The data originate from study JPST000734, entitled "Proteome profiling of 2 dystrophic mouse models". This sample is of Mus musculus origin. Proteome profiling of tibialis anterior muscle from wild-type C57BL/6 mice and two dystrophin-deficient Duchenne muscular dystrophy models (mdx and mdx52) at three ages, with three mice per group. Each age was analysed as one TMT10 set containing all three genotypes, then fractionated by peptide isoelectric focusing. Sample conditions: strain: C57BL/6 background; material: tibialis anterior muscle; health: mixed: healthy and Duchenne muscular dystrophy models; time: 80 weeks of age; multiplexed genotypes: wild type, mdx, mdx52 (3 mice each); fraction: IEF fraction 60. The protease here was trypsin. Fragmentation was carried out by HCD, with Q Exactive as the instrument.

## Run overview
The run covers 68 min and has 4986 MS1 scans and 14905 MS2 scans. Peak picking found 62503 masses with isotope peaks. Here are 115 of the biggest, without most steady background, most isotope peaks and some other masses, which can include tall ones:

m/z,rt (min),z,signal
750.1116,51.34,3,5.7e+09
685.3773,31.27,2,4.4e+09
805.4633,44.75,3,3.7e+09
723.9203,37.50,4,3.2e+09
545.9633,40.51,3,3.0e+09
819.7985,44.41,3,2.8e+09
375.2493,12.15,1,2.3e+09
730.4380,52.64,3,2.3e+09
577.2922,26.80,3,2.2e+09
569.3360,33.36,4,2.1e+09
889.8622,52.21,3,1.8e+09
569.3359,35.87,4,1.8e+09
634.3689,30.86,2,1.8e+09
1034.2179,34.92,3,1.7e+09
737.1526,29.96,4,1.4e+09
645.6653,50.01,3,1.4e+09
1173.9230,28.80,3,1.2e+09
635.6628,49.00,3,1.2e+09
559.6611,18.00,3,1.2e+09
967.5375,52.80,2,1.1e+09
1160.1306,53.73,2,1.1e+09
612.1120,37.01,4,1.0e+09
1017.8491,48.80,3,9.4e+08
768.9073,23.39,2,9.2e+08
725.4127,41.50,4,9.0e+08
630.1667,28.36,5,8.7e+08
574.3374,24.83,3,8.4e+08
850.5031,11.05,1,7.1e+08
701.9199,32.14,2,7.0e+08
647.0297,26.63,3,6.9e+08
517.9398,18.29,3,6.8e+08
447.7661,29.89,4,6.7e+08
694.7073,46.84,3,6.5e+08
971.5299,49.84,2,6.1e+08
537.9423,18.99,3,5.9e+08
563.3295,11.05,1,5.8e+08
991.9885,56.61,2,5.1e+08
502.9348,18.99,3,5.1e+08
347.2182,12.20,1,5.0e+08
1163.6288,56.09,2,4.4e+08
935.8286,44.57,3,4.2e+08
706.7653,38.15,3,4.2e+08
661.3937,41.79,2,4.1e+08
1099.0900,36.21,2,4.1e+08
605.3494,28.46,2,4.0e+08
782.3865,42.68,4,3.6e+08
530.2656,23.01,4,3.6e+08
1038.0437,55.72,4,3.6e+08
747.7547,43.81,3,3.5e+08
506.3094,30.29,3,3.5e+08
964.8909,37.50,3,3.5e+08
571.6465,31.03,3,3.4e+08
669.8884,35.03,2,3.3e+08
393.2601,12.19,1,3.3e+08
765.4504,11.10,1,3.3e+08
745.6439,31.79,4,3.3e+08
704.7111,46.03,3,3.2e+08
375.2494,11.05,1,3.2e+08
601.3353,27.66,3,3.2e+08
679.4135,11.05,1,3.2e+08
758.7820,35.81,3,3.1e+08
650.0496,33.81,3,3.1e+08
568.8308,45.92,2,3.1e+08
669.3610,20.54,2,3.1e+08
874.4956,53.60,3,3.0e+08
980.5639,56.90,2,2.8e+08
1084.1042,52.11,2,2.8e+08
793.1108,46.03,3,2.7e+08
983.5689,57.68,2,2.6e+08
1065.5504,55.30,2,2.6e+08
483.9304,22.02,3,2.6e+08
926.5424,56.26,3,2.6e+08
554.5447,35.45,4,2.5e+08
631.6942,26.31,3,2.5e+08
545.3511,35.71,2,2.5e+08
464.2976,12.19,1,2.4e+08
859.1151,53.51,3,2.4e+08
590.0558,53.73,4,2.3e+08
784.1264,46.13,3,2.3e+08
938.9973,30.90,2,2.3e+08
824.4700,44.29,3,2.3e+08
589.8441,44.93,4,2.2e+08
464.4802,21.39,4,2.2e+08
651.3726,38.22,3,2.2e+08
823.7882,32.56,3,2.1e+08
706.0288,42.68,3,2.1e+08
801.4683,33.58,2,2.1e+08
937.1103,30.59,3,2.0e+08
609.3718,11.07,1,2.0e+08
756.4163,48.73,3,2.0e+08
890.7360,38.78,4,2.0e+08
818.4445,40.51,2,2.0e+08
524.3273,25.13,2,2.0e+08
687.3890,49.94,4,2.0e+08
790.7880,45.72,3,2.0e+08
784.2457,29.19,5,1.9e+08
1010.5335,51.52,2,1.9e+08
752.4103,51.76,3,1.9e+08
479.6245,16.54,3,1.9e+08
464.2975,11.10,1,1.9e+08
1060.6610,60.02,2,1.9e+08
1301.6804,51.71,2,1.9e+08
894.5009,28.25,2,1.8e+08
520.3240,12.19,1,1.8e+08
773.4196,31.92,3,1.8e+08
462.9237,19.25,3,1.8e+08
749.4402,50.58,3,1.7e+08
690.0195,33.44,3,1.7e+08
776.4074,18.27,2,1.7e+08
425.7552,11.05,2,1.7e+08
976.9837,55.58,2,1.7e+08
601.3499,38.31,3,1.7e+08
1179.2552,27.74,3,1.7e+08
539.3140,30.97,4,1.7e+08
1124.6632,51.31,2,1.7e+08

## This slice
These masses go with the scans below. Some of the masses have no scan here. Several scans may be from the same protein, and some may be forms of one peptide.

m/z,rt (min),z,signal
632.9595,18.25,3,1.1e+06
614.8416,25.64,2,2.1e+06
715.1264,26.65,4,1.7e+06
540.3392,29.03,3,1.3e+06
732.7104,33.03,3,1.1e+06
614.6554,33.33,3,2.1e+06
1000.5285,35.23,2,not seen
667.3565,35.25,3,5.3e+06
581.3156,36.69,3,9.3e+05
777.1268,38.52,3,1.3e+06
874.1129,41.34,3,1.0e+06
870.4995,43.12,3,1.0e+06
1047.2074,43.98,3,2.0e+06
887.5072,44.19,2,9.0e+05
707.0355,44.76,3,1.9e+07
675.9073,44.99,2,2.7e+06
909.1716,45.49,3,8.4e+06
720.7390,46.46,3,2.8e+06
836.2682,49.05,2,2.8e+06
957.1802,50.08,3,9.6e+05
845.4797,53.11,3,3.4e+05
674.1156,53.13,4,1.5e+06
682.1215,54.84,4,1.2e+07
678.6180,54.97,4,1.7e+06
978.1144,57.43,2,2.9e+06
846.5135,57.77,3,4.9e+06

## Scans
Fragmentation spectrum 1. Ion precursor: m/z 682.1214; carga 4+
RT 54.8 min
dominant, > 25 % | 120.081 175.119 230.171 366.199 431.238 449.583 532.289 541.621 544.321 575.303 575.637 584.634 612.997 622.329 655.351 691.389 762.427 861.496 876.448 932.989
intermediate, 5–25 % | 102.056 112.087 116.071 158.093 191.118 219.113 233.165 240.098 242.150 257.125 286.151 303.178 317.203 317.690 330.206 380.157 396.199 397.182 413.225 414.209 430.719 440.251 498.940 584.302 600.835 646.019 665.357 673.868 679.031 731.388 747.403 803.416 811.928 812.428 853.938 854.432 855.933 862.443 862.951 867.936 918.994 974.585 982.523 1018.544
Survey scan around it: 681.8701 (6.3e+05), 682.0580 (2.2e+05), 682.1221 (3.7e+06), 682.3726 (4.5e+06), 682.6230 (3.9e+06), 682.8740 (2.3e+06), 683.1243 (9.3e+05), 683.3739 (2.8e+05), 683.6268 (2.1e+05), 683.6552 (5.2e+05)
Fragment ions: y1 175.12 | y2 303.18 | y3 431.24 | y4 544.32 | y5 691.39 | y6 762.43 | y7 861.50 | y8 974.59 | b1 317.20 | b4 731.39 | b4²⁺ 366.20 | b5²⁺ 430.72 | b7²⁺ 673.87 | b7³⁺ 449.58 | b8²⁺ 747.40 | b9²⁺ 811.93 | b9³⁺ 541.62 | b10²⁺ 876.45 | b10³⁺ 584.63 | b11²⁺ 932.99 | b11³⁺ 622.33 | b12²⁺ 982.52 | b12³⁺ 655.35 | b13³⁺ 679.03 | y1-NH3 158.09 | y2-NH3 286.15 | y3-H2O 413.23 | y3-NH3 414.21 | b6-NH3²⁺ 600.84 | b7-NH3²⁺ 665.36 | b9-NH3²⁺ 803.42 | b10-NH3²⁺ 867.94 | int. AF-CO 191.12 | int. AF 219.11 | int. IQ 242.15 | int. QQ 257.13 | immonium E 102.06 | immonium R-NH3 112.09 | immonium F 120.08 | intact tag 230.17 | b9²⁺+i 812.43
Putative peptide: (+229.16)-SE(+14.02)RDEK(+229.16)EFEELVAFIQQR - tentative; or (+229.16)-SERD(+14.02)EK(+229.16)EFEELVAFIQQR - speculative; or (+229.16)-SER(+14.02)DEK(+229.16)EFEELVAFIQQR - speculative
Protein: Titin (Ttn, A2ASS6)

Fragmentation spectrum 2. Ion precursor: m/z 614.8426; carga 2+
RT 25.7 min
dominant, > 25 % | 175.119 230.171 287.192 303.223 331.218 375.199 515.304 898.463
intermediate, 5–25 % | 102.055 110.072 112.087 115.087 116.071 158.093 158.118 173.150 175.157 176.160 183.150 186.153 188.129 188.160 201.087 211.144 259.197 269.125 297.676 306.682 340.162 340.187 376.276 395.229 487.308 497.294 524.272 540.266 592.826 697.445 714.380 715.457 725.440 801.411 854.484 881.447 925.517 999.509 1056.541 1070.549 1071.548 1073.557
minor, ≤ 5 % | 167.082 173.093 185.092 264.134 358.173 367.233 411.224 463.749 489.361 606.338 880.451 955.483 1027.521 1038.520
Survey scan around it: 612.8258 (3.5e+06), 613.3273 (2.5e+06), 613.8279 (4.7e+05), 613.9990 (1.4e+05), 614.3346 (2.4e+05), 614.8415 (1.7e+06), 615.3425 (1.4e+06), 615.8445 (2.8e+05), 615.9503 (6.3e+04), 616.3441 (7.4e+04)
Fragment ions: y1 175.12 | y3 375.20 | y6 714.38 | y7 801.41 | y8 898.46 | b1 331.22 | b3 515.30 | b5 725.44 | b6 854.48 | b7 925.52 | y1-NH3 158.09 | y3-NH3 358.17 | y8-H2O 880.45 | b3-H2O 497.29 | a1 303.22 | a3 487.31 | a5 697.45 | int. PS-H2O 167.08 | int. EA-CO 173.09 | int. PI-CO 183.15 | int. PS 185.09 | int. EA 201.09 | int. PI 211.14 | int. PIE 340.19 | int. PSPI 395.23 | int. PIEA 411.22 | int. PSPIE 524.27 | int. PIEAE 540.27 | immonium E 102.06 | immonium R-NH3 112.09 | intact tag 230.17
Putative peptide: (+229.16)-TPSPIEAER - firm
Protein: Titin (Ttn, A2ASS6)

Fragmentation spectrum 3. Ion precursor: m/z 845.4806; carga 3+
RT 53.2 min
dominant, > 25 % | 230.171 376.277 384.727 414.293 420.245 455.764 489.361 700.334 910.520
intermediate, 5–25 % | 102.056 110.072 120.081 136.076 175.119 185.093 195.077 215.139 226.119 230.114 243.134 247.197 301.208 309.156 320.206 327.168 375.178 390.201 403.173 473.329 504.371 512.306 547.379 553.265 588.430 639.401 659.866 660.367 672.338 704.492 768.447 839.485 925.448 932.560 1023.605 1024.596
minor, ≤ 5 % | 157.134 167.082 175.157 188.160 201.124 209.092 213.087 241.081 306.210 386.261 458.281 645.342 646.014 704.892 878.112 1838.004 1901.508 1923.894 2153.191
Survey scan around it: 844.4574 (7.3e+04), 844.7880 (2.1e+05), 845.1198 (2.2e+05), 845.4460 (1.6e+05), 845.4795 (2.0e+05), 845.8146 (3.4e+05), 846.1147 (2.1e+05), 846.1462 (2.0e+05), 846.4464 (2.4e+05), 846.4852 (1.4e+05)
Fragment ions: y1 376.28 | y2 489.36 | y3 588.43 | b1 301.21 | b2 414.29 | b4 639.40 | b5 768.45 | b6 839.49 | b7 910.52 | b8 1023.61 | y7-CH4SO 932.56 | immonium E 102.06 | intact tag 230.17
Putative peptide: (+229.16)-ALPQEAAIETTAISSSM(+15.99)VIK(+229.16) - firm
Protein: Titin (Ttn, A2ASS6)

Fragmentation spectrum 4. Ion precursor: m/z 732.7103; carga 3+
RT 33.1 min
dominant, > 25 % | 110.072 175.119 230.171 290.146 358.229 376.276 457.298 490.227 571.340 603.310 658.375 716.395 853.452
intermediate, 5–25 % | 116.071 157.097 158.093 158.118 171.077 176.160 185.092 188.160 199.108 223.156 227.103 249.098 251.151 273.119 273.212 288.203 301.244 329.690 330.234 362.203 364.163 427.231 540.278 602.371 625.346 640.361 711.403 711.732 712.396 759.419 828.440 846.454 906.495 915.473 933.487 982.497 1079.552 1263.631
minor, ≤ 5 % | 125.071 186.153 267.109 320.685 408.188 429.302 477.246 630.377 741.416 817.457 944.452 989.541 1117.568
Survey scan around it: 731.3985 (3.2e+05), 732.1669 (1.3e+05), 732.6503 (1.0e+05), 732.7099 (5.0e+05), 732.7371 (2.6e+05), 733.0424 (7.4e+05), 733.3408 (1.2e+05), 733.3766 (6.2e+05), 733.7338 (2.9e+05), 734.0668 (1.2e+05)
Fragment ions: y1 175.12 | y2 290.15 | y4 490.23 | y5 603.31 | y6 716.40 | y7 853.45 | y7²⁺ 427.23 | y8 982.50 | y9 1079.55 | y9²⁺ 540.28 | y11 1263.63 | b1 358.23 | b2 457.30 | b3 571.34 | b4 658.38 | b5 759.42 | b6 846.45 | b7 933.49 | b9 1117.57 | y1-NH3 158.09 | y2-NH3 273.12 | b4-H2O 640.36 | b5-H2O 741.42 | b6-H2O 828.44 | b7-H2O 915.47 | a1 330.23 | a2 429.30 | a4 630.38 | int. SP-CO 157.10 | int. SP 185.09 | int. PE-CO 199.11 | int. HL-CO 223.16 | int. PE 227.10 | int. EH-H2O 249.10 | int. HL 251.15 | int. EH 267.11 | int. PEH 364.16 | int. PEHL 477.25 | immonium H 110.07 | intact tag 230.17
Putative peptide: (+229.16)-QVNSTSSPSPEHLLAEDR - firm
Protein: Uracil phosphoribosyltransferase homolog (Uprt, B1AVZ0)

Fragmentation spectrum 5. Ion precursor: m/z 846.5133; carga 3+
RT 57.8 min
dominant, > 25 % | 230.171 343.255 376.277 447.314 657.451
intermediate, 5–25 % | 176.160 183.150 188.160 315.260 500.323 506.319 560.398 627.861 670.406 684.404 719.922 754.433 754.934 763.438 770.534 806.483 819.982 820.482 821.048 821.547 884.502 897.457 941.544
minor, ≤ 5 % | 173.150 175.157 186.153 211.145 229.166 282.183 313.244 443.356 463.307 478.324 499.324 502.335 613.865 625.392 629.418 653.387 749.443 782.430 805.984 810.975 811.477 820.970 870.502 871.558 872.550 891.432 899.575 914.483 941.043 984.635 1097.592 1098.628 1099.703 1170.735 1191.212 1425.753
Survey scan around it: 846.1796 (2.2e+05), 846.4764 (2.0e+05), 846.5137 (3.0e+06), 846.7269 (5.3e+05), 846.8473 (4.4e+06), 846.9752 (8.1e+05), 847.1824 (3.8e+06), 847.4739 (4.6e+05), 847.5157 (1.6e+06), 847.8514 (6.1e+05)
Fragment ions: y1 376.28 | y2 447.31 | y3 560.40 | y4 657.45 | y5 770.53 | y6 899.58 | y8 1099.70 | y9 1170.74 | y11²⁺ 821.05 | b1 343.26 | b2 506.32 | b3 653.39 | b4 782.43 | b5 897.46 | b6²⁺ 627.86 | b7²⁺ 684.40 | b8²⁺ 719.92 | b9²⁺ 763.44 | b10²⁺ 819.98 | b11²⁺ 884.50 | b12²⁺ 941.04 | b9-H2O²⁺ 754.43 | b10-H2O²⁺ 810.98 | a1 315.26 | a2 478.32 | a3 625.39 | int. IP-CO 183.15 | int. IP 211.15 | int. PLA 282.18 | int. K(+229.16)IAS 629.42 | intact tag 230.17 | b9-H2O²⁺+i 754.93 | b10-H2O²⁺+i 811.48 | b10²⁺+i 820.48 | y11²⁺+i 821.55 | b12²⁺+i 941.54
Putative peptide: (+229.16)-IYFEDK(+229.16)IASLEIPLAK(+229.16) - firm
Protein: Titin (Ttn, A2ASS6)

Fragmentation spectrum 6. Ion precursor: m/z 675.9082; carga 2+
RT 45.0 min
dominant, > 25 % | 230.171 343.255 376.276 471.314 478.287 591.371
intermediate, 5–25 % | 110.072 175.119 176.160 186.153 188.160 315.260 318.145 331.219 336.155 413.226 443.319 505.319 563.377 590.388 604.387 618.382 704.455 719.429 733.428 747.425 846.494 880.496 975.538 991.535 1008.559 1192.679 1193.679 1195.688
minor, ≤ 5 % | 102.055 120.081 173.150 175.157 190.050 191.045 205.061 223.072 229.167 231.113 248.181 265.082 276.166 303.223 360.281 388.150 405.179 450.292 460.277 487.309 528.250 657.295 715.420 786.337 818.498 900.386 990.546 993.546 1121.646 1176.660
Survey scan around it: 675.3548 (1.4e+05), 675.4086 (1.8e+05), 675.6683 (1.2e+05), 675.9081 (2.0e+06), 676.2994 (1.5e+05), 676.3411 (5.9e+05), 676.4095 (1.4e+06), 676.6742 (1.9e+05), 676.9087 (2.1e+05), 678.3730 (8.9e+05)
Fragment ions: y1 376.28 | y2 505.32 | y3 604.39 | y4 733.43 | y5 880.50 | y6 1008.56 | b1 343.26 | b2 471.31 | b3 618.38 | b4 747.43 | b5 846.49 | b6 975.54 | y2-H2O 487.31 | y4-H2O 715.42 | y6-H2O 990.55 | y6-NH3 991.54 | a1 315.26 | a2 443.32 | a3 590.39 | a4 719.43 | a5 818.50 | int. QFE 405.18 | immonium E 102.06 | immonium F 120.08 | intact tag 230.17
Putative peptide: (+229.16)-LQFEVQ(+0.98)K(+229.16) - firm
Protein: Titin (Ttn, A2ASS6)

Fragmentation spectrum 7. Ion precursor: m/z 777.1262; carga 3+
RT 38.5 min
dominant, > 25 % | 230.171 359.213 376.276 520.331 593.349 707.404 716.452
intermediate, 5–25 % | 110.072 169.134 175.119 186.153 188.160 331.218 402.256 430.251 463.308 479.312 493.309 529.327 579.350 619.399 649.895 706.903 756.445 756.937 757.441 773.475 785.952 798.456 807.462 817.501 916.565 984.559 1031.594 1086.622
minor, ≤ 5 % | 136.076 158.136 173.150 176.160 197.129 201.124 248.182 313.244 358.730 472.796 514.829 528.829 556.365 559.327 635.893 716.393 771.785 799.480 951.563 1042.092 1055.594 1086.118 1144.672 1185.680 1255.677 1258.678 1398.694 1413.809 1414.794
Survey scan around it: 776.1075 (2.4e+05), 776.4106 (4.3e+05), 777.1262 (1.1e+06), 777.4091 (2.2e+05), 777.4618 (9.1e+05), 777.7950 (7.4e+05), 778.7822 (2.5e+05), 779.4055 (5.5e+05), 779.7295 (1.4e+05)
Fragment ions: y1 376.28 | y2 463.31 | y3 520.33 | y4 619.40 | y5 716.45 | y5²⁺ 358.73 | y6 817.50 | y7 916.57 | y8 1031.59 | y9 1144.67 | b1 359.21 | b2 430.25 | b5²⁺ 493.31 | b6²⁺ 528.83 | b7 1185.68 | b7²⁺ 593.35 | b8²⁺ 649.90 | b9 1413.81 | b9²⁺ 707.40 | b10²⁺ 756.94 | b11²⁺ 807.46 | b11-H2O²⁺ 798.46 | a1 331.22 | a2 402.26 | int. PV-CO 169.13 | int. PV 197.13 | int. VT 201.12 | int. PTK(+229.16) 556.37 | int. PTK(+229.16)AQ(+0.98) 756.45 | intact tag 230.17 | b10²⁺+i 757.44
Putative peptide: (+229.16)-EAPTK(+229.16)AQ(+0.98)IDVTPVGSK(+229.16) - firm
Protein: Titin (Ttn, A2ASS6)

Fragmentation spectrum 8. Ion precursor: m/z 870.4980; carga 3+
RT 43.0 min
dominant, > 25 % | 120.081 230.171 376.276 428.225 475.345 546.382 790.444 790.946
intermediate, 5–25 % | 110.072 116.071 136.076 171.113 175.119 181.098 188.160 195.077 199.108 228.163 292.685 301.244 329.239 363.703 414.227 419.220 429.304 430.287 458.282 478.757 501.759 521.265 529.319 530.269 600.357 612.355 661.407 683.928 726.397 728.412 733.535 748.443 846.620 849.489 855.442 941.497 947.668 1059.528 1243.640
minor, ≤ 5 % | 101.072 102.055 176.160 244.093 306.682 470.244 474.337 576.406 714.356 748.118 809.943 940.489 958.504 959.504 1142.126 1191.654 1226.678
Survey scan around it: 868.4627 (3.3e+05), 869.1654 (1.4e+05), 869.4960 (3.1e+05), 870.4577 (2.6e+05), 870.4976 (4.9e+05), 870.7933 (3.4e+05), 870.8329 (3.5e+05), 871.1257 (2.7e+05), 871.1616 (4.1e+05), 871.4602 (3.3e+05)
Fragment ions: y1 376.28 | y2 733.54 | y3 846.62 | y4 947.67 | y4²⁺ 474.34 | y7²⁺ 683.93 | b1 329.24 | b2 458.28 | b3 529.32 | b4 600.36 | b5 728.41 | b7 958.50 | b10 1243.64 | b7-H2O 940.49 | a1 301.24 | a2 430.29 | immonium Q 101.07 | immonium E 102.06 | immonium Y 136.08 | intact tag 230.17 | b7+i 959.50
Putative peptide: (+229.16)-VEAAQETVADYQQTIK(+229.16)K(+229.16) - firm
Protein: Dynactin subunit 1 (Dctn1, O08788)

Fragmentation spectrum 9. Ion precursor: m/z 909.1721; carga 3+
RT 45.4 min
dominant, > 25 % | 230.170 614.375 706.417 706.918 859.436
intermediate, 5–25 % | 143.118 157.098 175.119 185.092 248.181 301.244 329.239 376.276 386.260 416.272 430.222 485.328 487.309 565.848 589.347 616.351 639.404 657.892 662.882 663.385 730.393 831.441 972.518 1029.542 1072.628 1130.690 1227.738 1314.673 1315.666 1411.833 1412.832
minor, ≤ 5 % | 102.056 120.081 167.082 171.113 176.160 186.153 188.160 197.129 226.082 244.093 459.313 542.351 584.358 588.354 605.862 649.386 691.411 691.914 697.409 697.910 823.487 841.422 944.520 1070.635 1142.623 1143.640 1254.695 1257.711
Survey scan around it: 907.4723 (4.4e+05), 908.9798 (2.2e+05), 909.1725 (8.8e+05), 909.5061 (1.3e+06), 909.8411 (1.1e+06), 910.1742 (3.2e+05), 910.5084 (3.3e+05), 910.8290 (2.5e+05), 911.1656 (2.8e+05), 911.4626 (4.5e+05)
Fragment ions: y1 175.12 | y5 589.35 | y8 1130.69 | y8²⁺ 565.85 | y9 1227.74 | y9²⁺ 614.38 | y10²⁺ 657.89 | y11 1411.83 | y11²⁺ 706.42 | b1 329.24 | b2 416.27 | b3 487.31 | b4 616.35 | b5 730.39 | b6 859.44 | b7 972.52 | b8 1029.54 | b9 1142.62 | b11 1314.67 | y9-NH3²⁺ 605.86 | y11-H2O²⁺ 697.41 | y11-NH3²⁺ 697.91 | b6-H2O 841.42 | a1 301.24 | a3 459.31 | a4 588.35 | a6 831.44 | a7 944.52 | int. IG-CO 143.12 | int. PS-CO 157.10 | int. PS-H2O 167.08 | int. IG 171.11 | int. PS 185.09 | int. PV 197.13 | int. EN-H2O 226.08 | int. EN 244.09 | int. PSK(+229.16) 542.35 | int. PPSK(+229.16) 639.40 | int. PSPPSK(+229.16) 823.49 | immonium E 102.06 | immonium F 120.08 | intact tag 230.17 | y11²⁺+i 706.92 | b11+i 1315.67 | y11+i 1412.83
Putative peptide: (+229.16)-VSAENEIGIGDPSPPSK(+229.16)PVFAR - firm
Protein: Titin (Ttn, A2ASS6)

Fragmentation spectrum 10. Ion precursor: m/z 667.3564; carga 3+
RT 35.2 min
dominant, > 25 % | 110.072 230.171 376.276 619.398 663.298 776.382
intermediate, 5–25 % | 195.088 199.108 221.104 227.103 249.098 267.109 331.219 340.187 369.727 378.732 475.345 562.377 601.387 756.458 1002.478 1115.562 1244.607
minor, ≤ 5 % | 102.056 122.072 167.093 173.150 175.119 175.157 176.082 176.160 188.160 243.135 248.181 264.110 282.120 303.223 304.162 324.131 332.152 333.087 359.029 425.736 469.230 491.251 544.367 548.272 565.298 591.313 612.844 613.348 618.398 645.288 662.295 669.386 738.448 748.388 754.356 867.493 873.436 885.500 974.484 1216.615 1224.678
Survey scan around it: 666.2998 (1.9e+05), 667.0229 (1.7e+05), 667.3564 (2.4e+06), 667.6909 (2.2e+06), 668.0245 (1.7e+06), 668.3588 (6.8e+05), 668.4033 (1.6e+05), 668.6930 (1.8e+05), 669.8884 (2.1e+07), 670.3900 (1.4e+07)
Fragment ions: y1 376.28 | y2 475.35 | y3 562.38 | y4 619.40 | y5 756.46 | y5²⁺ 378.73 | y6 885.50 | y9 1224.68 | y9²⁺ 612.84 | y10²⁺ 669.39 | b1 331.22 | b2 491.25 | b3 548.27 | b4 663.30 | b5 776.38 | b6 873.44 | b7 1002.48 | b8 1115.56 | b9 1244.61 | y3-H2O 544.37 | y4-H2O 601.39 | y5-H2O 738.45 | y5-H2O²⁺ 369.73 | y6-H2O 867.49 | b4-H2O 645.29 | b12-H2O²⁺ 754.36 | a1 303.22 | a5 748.39 | a7 974.48 | a9 1216.62 | int. HG-CO 167.09 | int. HG 195.09 | int. PE-CO 199.11 | int. PE 227.10 | int. EL 243.14 | int. EH-H2O 249.10 | int. HGS-H2O 264.11 | int. EH 267.11 | int. HGS 282.12 | int. EHG 324.13 | int. C(+57.02)GD 333.09 | int. IPE 340.19 | int. PELE 469.23 | immonium E 102.06 | immonium H 110.07 | intact tag 230.17 | y9²⁺+i 613.35
Putative peptide: (+229.16)-TC(+57.02)GDIPELEHGSVK(+229.16) - firm
Protein: Complement factor H-related protein C (Cfhr4, Q0KHD3)

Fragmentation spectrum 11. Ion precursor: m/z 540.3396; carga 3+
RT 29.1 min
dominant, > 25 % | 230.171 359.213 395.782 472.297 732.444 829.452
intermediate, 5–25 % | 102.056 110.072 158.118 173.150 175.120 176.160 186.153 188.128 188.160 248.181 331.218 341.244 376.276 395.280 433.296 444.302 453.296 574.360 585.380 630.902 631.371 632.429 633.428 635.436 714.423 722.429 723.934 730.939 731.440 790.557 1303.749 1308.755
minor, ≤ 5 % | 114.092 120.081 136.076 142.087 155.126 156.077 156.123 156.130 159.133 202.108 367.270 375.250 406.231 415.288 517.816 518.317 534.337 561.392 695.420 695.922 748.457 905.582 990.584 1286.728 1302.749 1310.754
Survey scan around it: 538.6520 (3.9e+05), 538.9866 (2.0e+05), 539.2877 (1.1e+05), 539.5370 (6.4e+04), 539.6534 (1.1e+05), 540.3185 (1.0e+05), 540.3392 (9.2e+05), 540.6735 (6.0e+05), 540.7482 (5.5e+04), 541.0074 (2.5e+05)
Fragment ions: y1 376.28 | y2²⁺ 367.27 | y3 790.56 | y3²⁺ 395.78 | y4 905.58 | y4²⁺ 453.30 | y5²⁺ 517.82 | y6²⁺ 574.36 | y7²⁺ 630.90 | b1 359.21 | b2 472.30 | b3 585.38 | b4 714.42 | b5 829.45 | a1 331.22 | a2 444.30 | parent-H2O³⁺ 534.34 | int. GK(+229.16) 415.29 | immonium E 102.06 | intact tag 230.17 | y5²⁺+i 518.32
Putative peptide: (+229.16)-EIIEDGK(+229.16)K(+229.16) - firm
Protein: Titin (Ttn, A2ASS6)

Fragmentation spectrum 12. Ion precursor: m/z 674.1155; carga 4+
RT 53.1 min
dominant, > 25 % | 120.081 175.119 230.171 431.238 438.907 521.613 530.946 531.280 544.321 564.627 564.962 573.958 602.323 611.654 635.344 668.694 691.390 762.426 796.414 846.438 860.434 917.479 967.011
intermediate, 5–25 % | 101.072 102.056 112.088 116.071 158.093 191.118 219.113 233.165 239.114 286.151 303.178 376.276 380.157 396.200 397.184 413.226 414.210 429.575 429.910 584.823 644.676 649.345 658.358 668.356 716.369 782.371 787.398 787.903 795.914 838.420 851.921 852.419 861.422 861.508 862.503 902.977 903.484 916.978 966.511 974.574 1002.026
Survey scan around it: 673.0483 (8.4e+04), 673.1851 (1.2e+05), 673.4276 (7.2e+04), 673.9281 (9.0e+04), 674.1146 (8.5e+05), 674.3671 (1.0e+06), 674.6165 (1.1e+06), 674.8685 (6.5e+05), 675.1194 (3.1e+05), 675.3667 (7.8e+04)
Fragment ions: y1 175.12 | y2 303.18 | y3 431.24 | y4 544.32 | y5 691.39 | y6 762.43 | y8 974.57 | b7³⁺ 438.91 | b9²⁺ 795.91 | b9³⁺ 530.95 | b10²⁺ 860.43 | b10³⁺ 573.96 | b11²⁺ 916.98 | b11³⁺ 611.65 | b12²⁺ 966.51 | b12³⁺ 644.68 | b13²⁺ 1002.03 | b13³⁺ 668.36 | y1-NH3 158.09 | y2-NH3 286.15 | y3-H2O 413.23 | y3-NH3 414.21 | b6-NH3²⁺ 584.82 | b7-NH3²⁺ 649.35 | b9-NH3²⁺ 787.40 | b10-NH3²⁺ 851.92 | int. AF-CO 191.12 | int. AF 219.11 | immonium Q 101.07 | immonium E 102.06 | immonium R-NH3 112.09 | immonium F 120.08 | intact tag 230.17 | b9³⁺+i 531.28 | b13³⁺+i 668.69 | b9-NH3²⁺+i 787.90 | b9²⁺+i 796.41 | b10-NH3²⁺+i 852.42 | b11²⁺+i 917.48
Putative peptide: (+229.16)-SERD(-18.01)EK(+229.16)EFEELVAFIQQR - tentative; or (+229.16)-S(-18.01)ERDEK(+229.16)EFEELVAFIQQR - speculative; or (+229.16)-SE(-18.01)RDEK(+229.16)EFEELVAFIQQR - speculative; or (+229.16)-SERDE(-18.01)K(+229.16)EFEELVAFIQQR - speculative
Protein: Titin (Ttn, A2ASS6), if the peptide is right

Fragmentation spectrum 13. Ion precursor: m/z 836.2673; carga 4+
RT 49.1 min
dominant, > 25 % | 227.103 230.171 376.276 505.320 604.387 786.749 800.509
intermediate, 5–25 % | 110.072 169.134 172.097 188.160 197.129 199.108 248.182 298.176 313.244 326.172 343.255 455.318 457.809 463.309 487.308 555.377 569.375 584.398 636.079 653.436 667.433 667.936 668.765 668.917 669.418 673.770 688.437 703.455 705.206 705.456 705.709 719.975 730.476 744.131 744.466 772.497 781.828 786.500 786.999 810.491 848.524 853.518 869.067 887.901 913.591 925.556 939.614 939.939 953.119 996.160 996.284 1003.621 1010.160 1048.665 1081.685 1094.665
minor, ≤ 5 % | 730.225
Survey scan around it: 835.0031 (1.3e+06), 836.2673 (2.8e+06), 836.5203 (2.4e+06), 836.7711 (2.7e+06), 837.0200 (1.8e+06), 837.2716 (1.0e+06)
Fragment ions: y1 376.28 | y2 505.32 | y3 604.39 | y4 703.46 | y5 800.51 | y6 913.59 | y8 1081.69 | y9²⁺ 719.98 | y14²⁺ 1003.62 | y14³⁺ 669.42 | b7²⁺ 668.92 | b15³⁺ 810.49 | y2-H2O 487.31 | int. PEV 326.17 | int. PVIEEK(+229.16) 925.56 | intact tag 230.17
Putative peptide: (+229.16)-VPEVPK(+100.02)K(+229.16)PVIEEK(+229.16)PAIPVVEK(+229.16) - speculative
Protein: Titin (Ttn, A2ASS6), if the peptide is right

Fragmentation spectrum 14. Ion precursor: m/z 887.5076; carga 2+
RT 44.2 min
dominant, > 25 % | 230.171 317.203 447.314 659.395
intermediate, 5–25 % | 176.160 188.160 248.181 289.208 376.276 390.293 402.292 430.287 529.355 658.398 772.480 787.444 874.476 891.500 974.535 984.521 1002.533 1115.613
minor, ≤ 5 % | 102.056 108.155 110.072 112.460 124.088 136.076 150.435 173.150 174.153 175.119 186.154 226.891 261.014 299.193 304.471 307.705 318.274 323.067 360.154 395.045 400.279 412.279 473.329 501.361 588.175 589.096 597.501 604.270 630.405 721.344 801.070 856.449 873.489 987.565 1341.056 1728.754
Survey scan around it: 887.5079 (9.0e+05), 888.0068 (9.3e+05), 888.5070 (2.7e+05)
Fragment ions: none
Putative peptide: not identified

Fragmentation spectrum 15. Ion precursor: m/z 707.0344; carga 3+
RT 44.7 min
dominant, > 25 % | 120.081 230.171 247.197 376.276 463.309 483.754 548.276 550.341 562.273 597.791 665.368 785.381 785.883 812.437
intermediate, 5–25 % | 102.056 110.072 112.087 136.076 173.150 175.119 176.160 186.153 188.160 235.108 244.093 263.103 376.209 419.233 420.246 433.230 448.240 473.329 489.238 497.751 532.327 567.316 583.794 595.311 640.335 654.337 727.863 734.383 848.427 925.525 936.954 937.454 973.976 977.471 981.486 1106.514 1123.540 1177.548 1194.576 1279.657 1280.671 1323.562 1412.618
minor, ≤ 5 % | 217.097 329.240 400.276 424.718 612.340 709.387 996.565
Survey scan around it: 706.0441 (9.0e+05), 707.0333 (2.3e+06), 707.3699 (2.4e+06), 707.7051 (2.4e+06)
Fragment ions: y1 376.28 | y2 463.31 | y3 550.34 | y4 665.37 | y5 812.44 | y6 925.53 | y7 996.57 | b1 448.24 | b2 595.31 | b3²⁺ 376.21 | b4²⁺ 433.23 | b5²⁺ 497.75 | b6 1123.54 | b6²⁺ 562.27 | b7 1194.58 | b7²⁺ 597.79 | b8²⁺ 654.34 | b9²⁺ 727.86 | b10²⁺ 785.38 | y3-H2O 532.33 | b3-NH3 734.38 | b4-NH3 848.43 | b4-NH3²⁺ 424.72 | b5-NH3 977.47 | b5-NH3²⁺ 489.24 | b6-NH3 1106.51 | b7-NH3 1177.55 | a1 420.25 | a2 567.32 | int. FD-CO 235.11 | int. NE 244.09 | int. FD 263.10 | immonium E 102.06 | immonium R-NH3 112.09 | immonium F 120.08 | intact tag 230.17 | b10²⁺+i 785.88
Putative peptide: (+229.16)-W(+31.99)FRNEEAIFDSSK(+229.16) - good
Protein: Titin (Ttn, A2ASS6)

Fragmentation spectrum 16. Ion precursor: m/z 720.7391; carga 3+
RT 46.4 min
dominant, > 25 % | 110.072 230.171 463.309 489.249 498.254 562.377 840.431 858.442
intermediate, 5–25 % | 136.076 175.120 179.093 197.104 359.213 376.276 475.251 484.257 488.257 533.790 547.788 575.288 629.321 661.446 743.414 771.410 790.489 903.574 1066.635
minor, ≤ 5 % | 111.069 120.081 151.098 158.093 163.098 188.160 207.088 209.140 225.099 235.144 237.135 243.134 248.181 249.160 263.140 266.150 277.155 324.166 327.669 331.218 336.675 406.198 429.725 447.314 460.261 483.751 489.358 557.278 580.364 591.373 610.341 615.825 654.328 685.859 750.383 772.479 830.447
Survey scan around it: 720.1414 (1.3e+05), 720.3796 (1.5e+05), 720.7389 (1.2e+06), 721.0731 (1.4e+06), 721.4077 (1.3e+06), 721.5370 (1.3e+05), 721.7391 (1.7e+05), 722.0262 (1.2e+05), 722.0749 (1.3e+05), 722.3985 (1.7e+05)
Fragment ions: y1 376.28 | y2 463.31 | y3 562.38 | y4 661.45 | y5 790.49 | y6 903.57 | y7 1066.64 | b1 359.21 | b2 488.26 | b3 575.29 | b5 771.41 | b6 858.44 | b7²⁺ 498.25 | b8²⁺ 547.79 | b9²⁺ 629.32 | b10²⁺ 685.86 | b11²⁺ 750.38 | y5-H2O 772.48 | b3-H2O 557.28 | b4-H2O 654.33 | b6-H2O 840.43 | b7-H2O²⁺ 489.25 | a1 331.22 | a2 460.26 | a5 743.41 | a6 830.45 | int. SH-CO 197.10 | int. SH-H2O 207.09 | int. HV-CO 209.14 | int. SH 225.10 | int. VY-CO 235.14 | int. HV 237.14 | int. LE 243.13 | int. YL-CO 249.16 | int. VY 263.14 | int. YL 277.16 | int. VSH 324.17 | int. YLE 406.20 | immonium H 110.07 | immonium Y 136.08 | intact tag 230.17
Putative peptide: (+229.16)-EESPVSHVYLEVVSK(+229.16) - firm
Protein: Complement C5 (C5, P06684)

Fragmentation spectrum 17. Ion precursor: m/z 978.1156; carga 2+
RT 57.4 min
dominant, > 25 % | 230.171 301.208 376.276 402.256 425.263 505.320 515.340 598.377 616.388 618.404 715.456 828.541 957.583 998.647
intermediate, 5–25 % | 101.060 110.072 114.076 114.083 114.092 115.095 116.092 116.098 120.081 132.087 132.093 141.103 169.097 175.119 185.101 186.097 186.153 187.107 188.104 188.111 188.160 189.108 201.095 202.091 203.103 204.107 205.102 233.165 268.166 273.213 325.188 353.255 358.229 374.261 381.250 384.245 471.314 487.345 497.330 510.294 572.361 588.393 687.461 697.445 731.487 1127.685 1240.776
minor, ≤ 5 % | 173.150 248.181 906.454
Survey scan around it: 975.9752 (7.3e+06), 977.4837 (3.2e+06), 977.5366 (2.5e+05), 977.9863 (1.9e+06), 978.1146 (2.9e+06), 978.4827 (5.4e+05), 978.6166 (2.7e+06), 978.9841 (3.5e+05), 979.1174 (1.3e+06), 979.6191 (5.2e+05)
Fragment ions: y1 376.28 | y2 505.32 | y3 618.40 | y4 731.49 | y7 998.65 | y8 1127.69 | y9 1240.78 | b1 301.21 | b2 402.26 | b3 515.34 | b4 616.39 | b5 715.46 | b6 828.54 | b7 957.58 | b2-H2O 384.25 | b3-H2O 497.33 | b4-H2O 598.38 | b5-H2O 697.45 | a1 273.21 | a2 374.26 | a3 487.35 | a4 588.39 | a5 687.46 | int. PA-CO 141.10 | int. PA 169.10 | int. PAV 268.17 | int. PAVI 381.25 | intact tag 230.17
Putative peptide: (+229.16)-ATLTVLEPAVIIEK(+229.16) - firm
Protein: Titin (Ttn, A2ASS6)

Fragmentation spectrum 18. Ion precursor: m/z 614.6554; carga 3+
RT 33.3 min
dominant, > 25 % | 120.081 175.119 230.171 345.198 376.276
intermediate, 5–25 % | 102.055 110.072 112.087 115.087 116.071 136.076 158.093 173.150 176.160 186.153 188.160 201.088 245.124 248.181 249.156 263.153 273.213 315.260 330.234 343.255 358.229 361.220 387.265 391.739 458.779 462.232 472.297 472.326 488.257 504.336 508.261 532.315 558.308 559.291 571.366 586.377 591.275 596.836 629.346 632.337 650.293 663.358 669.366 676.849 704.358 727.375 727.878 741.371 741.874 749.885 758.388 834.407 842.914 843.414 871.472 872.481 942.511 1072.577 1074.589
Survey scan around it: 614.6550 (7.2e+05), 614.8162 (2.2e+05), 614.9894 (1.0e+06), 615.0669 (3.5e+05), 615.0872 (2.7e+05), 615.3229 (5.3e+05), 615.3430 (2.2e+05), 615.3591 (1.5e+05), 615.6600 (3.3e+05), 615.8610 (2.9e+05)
Fragment ions: y1 175.12 | y3 361.22 | y5 650.29 | b1 345.20 | b2 488.26 | b3 559.29 | b4²⁺ 458.78 | b5²⁺ 532.32 | b6²⁺ 596.84 | b7²⁺ 676.85 | b8²⁺ 741.37 | y1-NH3 158.09 | y2-NH3 245.12 | immonium E 102.06 | immonium R-NH3 112.09 | immonium F 120.08 | intact tag 230.17 | b8²⁺+i 741.87
Putative peptide: (+229.16)-DE(+14.02)AK(+229.16)FEC(+57.02)EVSR - good
Protein: Titin (Ttn, A2ASS6)

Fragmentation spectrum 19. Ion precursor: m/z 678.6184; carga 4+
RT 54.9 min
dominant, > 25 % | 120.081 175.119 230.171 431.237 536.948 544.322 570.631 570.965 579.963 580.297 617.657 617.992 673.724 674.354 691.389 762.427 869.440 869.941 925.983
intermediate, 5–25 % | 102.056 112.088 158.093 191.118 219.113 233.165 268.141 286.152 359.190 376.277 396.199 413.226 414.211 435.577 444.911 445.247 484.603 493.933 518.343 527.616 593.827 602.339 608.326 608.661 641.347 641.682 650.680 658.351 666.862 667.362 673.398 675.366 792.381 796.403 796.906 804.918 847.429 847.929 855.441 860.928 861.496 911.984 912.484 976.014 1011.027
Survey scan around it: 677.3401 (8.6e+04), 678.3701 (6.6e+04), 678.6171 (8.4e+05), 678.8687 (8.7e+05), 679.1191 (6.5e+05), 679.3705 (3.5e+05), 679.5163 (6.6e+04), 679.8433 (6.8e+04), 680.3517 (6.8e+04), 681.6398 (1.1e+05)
Fragment ions: y1 175.12 | y3 431.24 | y4 544.32 | y5 691.39 | y6 762.43 | y7 861.50 | b4²⁺ 359.19 | b7²⁺ 666.86 | b7³⁺ 444.91 | b8³⁺ 493.93 | b9²⁺ 804.92 | b9³⁺ 536.95 | b10²⁺ 869.44 | b10³⁺ 579.96 | b11²⁺ 925.98 | b11³⁺ 617.66 | b12³⁺ 650.68 | b13²⁺ 1011.03 | b13³⁺ 674.35 | y1-NH3 158.09 | y2-NH3 286.15 | y3-H2O 413.23 | y3-NH3 414.21 | y10-NH3²⁺ 608.33 | b6-NH3²⁺ 593.83 | b7-NH3²⁺ 658.35 | b9-NH3²⁺ 796.40 | b10-NH3²⁺ 860.93 | int. AF-CO 191.12 | int. AF 219.11 | int. DEK(+229.16) 602.34 | immonium E 102.06 | immonium R-NH3 112.09 | immonium F 120.08 | intact tag 230.17 | b10³⁺+i 580.30 | b11³⁺+i 617.99 | b7²⁺+i 667.36 | b9-NH3²⁺+i 796.91 | b10²⁺+i 869.94
Putative peptide: (+229.16)-SERDEK(+229.16)EFEELVAFIQQR - firm
Protein: Titin (Ttn, A2ASS6)

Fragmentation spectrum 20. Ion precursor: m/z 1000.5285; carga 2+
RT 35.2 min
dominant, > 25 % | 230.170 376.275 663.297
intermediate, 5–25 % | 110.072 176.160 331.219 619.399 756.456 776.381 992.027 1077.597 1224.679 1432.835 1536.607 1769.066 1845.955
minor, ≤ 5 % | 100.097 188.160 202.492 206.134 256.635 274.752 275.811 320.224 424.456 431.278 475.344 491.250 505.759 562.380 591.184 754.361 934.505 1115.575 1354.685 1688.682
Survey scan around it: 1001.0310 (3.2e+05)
Same neutral mass as scan 10, in a different charge state and at about the same time. Shared peaks include scan 10's b4, b5, y1, y2, y3, y4, y5 and y9.
Fragment ions: y1 376.28 | y2 475.34 | y3 562.38 | y4 619.40 | y5 756.46 | y9 1224.68 | b1 331.22 | b2 491.25 | b4 663.30 | b5 776.38 | b12-H2O²⁺ 754.36 | immonium H 110.07 | intact tag 230.17
Putative peptide: (+229.16)-TC(+57.02)GDIPELEHGSVK(+229.16) - firm
Protein: Complement factor H-related protein C (Cfhr4, Q0KHD3)

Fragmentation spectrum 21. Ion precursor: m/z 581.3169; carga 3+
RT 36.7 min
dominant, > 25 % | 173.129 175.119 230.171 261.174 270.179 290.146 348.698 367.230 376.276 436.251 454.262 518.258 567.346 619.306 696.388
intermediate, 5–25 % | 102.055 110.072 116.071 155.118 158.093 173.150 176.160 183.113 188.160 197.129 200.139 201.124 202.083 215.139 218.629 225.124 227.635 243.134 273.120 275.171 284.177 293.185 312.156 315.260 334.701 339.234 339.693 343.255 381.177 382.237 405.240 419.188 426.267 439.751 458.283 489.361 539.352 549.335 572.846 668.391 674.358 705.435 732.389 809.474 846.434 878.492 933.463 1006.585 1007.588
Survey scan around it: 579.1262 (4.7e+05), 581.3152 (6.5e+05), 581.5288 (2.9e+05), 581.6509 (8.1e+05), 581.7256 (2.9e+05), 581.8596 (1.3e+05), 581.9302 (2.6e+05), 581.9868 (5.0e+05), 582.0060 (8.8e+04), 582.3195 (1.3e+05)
Fragment ions: y1 175.12 | y2 290.15 | y3 419.19 | y4 518.26 | y5 619.31 | y6 732.39 | y7 846.43 | y8 933.46 | b1 367.23 | b2 454.26 | b2²⁺ 227.64 | b3 567.35 | b3²⁺ 284.18 | b4 696.39 | b4²⁺ 348.70 | b5 809.47 | b5²⁺ 405.24 | y1-NH3 158.09 | y2-NH3 273.12 | b2-H2O 436.25 | b2-H2O²⁺ 218.63 | b3-H2O 549.34 | b3-H2O²⁺ 275.17 | b4-H2O²⁺ 339.69 | b6-H2O 878.49 | b6-H2O²⁺ 439.75 | a1 339.23 | a2 426.27 | a3 539.35 | a4 668.39 | int. SL-CO 173.13 | int. SL-H2O 183.11 | int. LT-H2O 197.13 | int. SL 201.12 | int. SN 202.08 | int. LT 215.14 | int. LE-H2O 225.12 | int. LE 243.13 | immonium E 102.06 | immonium H 110.07 | intact tag 230.17
Putative peptide: (+229.16)-HSLELSNLTVQ(+0.98)DR - firm
Protein: Titin (Ttn, A2ASS6)

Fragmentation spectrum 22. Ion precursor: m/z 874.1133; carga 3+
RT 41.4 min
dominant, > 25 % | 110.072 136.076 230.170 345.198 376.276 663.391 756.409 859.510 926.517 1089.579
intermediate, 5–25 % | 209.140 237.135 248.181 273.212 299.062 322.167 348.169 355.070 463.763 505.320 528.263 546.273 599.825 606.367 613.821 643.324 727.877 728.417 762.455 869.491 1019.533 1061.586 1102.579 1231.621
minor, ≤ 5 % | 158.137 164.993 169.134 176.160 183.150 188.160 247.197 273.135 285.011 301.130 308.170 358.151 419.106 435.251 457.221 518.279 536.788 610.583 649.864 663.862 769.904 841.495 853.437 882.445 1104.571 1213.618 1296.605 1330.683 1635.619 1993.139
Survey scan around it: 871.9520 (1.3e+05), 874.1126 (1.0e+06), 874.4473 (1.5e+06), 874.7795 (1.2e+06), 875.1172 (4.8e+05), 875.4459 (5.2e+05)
Fragment ions: y1 376.28 | y2 505.32 | y3 606.37 | y4 663.39 | y5 762.46 | y6 859.51 | y7 1019.53 | b1 345.20 | b4 546.27 | b5 643.32 | b6 756.41 | b7 869.49 | b8 926.52 | b9 1089.58 | b10²⁺ 613.82 | b12²⁺ 727.88 | y6-H2O 841.50 | y8-CH4SO 1102.58 | y9-CH4SO 1231.62 | y10-CH4SO 1330.68 | b4-H2O 528.26 | a4 518.28 | a6 728.42 | a9 1061.59 | int. HV-CO 209.14 | int. HV 237.14 | int. YH-CO 273.14 | int. YH 301.13 | int. GYH 358.15 | int. GYHV 457.22 | immonium H 110.07 | immonium Y 136.08 | intact tag 230.17
Putative peptide: (+229.16)-N(+0.98)GGSPIIGYHVEM(+15.99)C(+57.02)PVGTEK(+229.16) - firm
Protein: Titin (Ttn, A2ASS6)

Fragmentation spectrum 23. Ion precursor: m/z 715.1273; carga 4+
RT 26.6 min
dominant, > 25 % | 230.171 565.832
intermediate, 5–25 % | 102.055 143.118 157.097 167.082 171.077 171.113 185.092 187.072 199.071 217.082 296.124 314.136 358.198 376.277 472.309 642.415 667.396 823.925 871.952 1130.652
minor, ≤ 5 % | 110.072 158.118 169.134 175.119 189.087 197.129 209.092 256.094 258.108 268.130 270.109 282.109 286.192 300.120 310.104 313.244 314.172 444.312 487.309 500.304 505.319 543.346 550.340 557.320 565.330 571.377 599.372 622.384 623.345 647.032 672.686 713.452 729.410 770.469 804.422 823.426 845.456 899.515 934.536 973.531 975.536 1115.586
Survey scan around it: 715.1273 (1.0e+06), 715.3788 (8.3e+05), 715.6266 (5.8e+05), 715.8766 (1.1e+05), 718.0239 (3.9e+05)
Fragment ions: y1 376.28 | y2 505.32 | y5 934.54 | y7 1130.65 | y7²⁺ 565.83 | y8²⁺ 623.35 | y12²⁺ 823.43 | y13²⁺ 871.95 | b2 171.11 | b4 642.42 | b5 713.45 | b6 770.47 | b7 899.52 | b9 1115.59 | y2-H2O 487.31 | y4-NH3 804.42 | y7-NH3²⁺ 557.32 | b3-NH3 268.13 | a2 143.12 | int. PS-CO 157.10 | int. PS-H2O 167.08 | int. PV-CO 169.13 | int. PS 185.09 | int. GE 187.07 | int. ES-CO 189.09 | int. PV 197.13 | int. ES-H2O 199.07 | int. ES 217.08 | int. AGE 258.11 | int. PSD-H2O 282.11 | int. SEP-H2O 296.12 | int. PSD 300.12 | int. SEP 314.14 | int. NK(+229.16)-CO 444.31 | int. NK(+229.16) 472.31 | int. NK(+229.16)A 543.35 | int. VNK(+229.16) 571.38 | immonium E 102.06 | intact tag 230.17
Putative peptide: AVNK(+229.16)AGESEPSEPSDPVLC(+57.02)REK(+229.16) - firm
Protein: Titin (Ttn, A2ASS6)

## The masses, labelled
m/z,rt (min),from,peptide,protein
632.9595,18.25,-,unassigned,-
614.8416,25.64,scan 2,(+229.16)-TPSPIEAER,Ttn
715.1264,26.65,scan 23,AVNK(+229.16)AGESEPSEPSDPVLC(+57.02)REK(+229.16),Ttn
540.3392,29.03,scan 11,(+229.16)-EIIEDGK(+229.16)K(+229.16),Ttn
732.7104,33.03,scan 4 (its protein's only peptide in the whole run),(+229.16)-QVNSTSSPSPEHLLAEDR,Uprt (rests on one peptide)
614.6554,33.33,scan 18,(+229.16)-DE(+14.02)AK(+229.16)FEC(+57.02)EVSR,Ttn
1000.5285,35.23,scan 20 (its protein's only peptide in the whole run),(+229.16)-TC(+57.02)GDIPELEHGSVK(+229.16),Cfhr4 (rests on one peptide)
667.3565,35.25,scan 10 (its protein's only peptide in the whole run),(+229.16)-TC(+57.02)GDIPELEHGSVK(+229.16),Cfhr4 (rests on one peptide)
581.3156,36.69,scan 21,(+229.16)-HSLELSNLTVQ(+0.98)DR,Ttn
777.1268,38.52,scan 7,(+229.16)-EAPTK(+229.16)AQ(+0.98)IDVTPVGSK(+229.16),Ttn
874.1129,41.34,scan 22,(+229.16)-N(+0.98)GGSPIIGYHVEM(+15.99)C(+57.02)PVGTEK(+229.16),Ttn
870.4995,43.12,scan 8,(+229.16)-VEAAQETVADYQQTIK(+229.16)K(+229.16),Dctn1
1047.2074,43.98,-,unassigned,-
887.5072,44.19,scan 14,unassigned,-
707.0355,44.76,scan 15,(+229.16)-W(+31.99)FRNEEAIFDSSK(+229.16),Ttn
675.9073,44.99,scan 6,(+229.16)-LQFEVQ(+0.98)K(+229.16),Ttn
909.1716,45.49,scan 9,(+229.16)-VSAENEIGIGDPSPPSK(+229.16)PVFAR,Ttn
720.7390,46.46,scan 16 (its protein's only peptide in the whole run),(+229.16)-EESPVSHVYLEVVSK(+229.16),C5 (rests on one peptide)
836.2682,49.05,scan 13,(+229.16)-VPEVPK(+100.02)K(+229.16)PVIEEK(+229.16)PAIPVVEK(+229.16) (only a guess),"Ttn, if the peptide is right"
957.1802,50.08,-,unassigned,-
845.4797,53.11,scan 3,(+229.16)-ALPQEAAIETTAISSSM(+15.99)VIK(+229.16),Ttn
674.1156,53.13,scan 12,(+229.16)-SERD(-18.01)EK(+229.16)EFEELVAFIQQR (only a guess),"Ttn, if the peptide is right"
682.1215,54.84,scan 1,(+229.16)-SE(+14.02)RDEK(+229.16)EFEELVAFIQQR (site uncertain),Ttn
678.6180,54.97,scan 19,(+229.16)-SERDEK(+229.16)EFEELVAFIQQR,Ttn
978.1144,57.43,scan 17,(+229.16)-ATLTVLEPAVIIEK(+229.16),Ttn
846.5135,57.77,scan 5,(+229.16)-IYFEDK(+229.16)IASLEIPLAK(+229.16),Ttn

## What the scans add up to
- Scans 1, 2, 3, 5, 6, 7, 9, 11, 15, 17, 18, 19, 21, 22 and 23: 14 peptides of Titin (Ttn, A2ASS6). These scans cover residues 1963-1969, 4494-4506, 4580-4595, 6584-6597, 9520-9537, 12869-12877, 13586-13593, 13644-13654, 14461-14473, 15848-15869, 16100-16119, 18353-18372, 18875-18896 and 19047-19062 of its 35213 residues. Scans 12 and 13 may belong here too.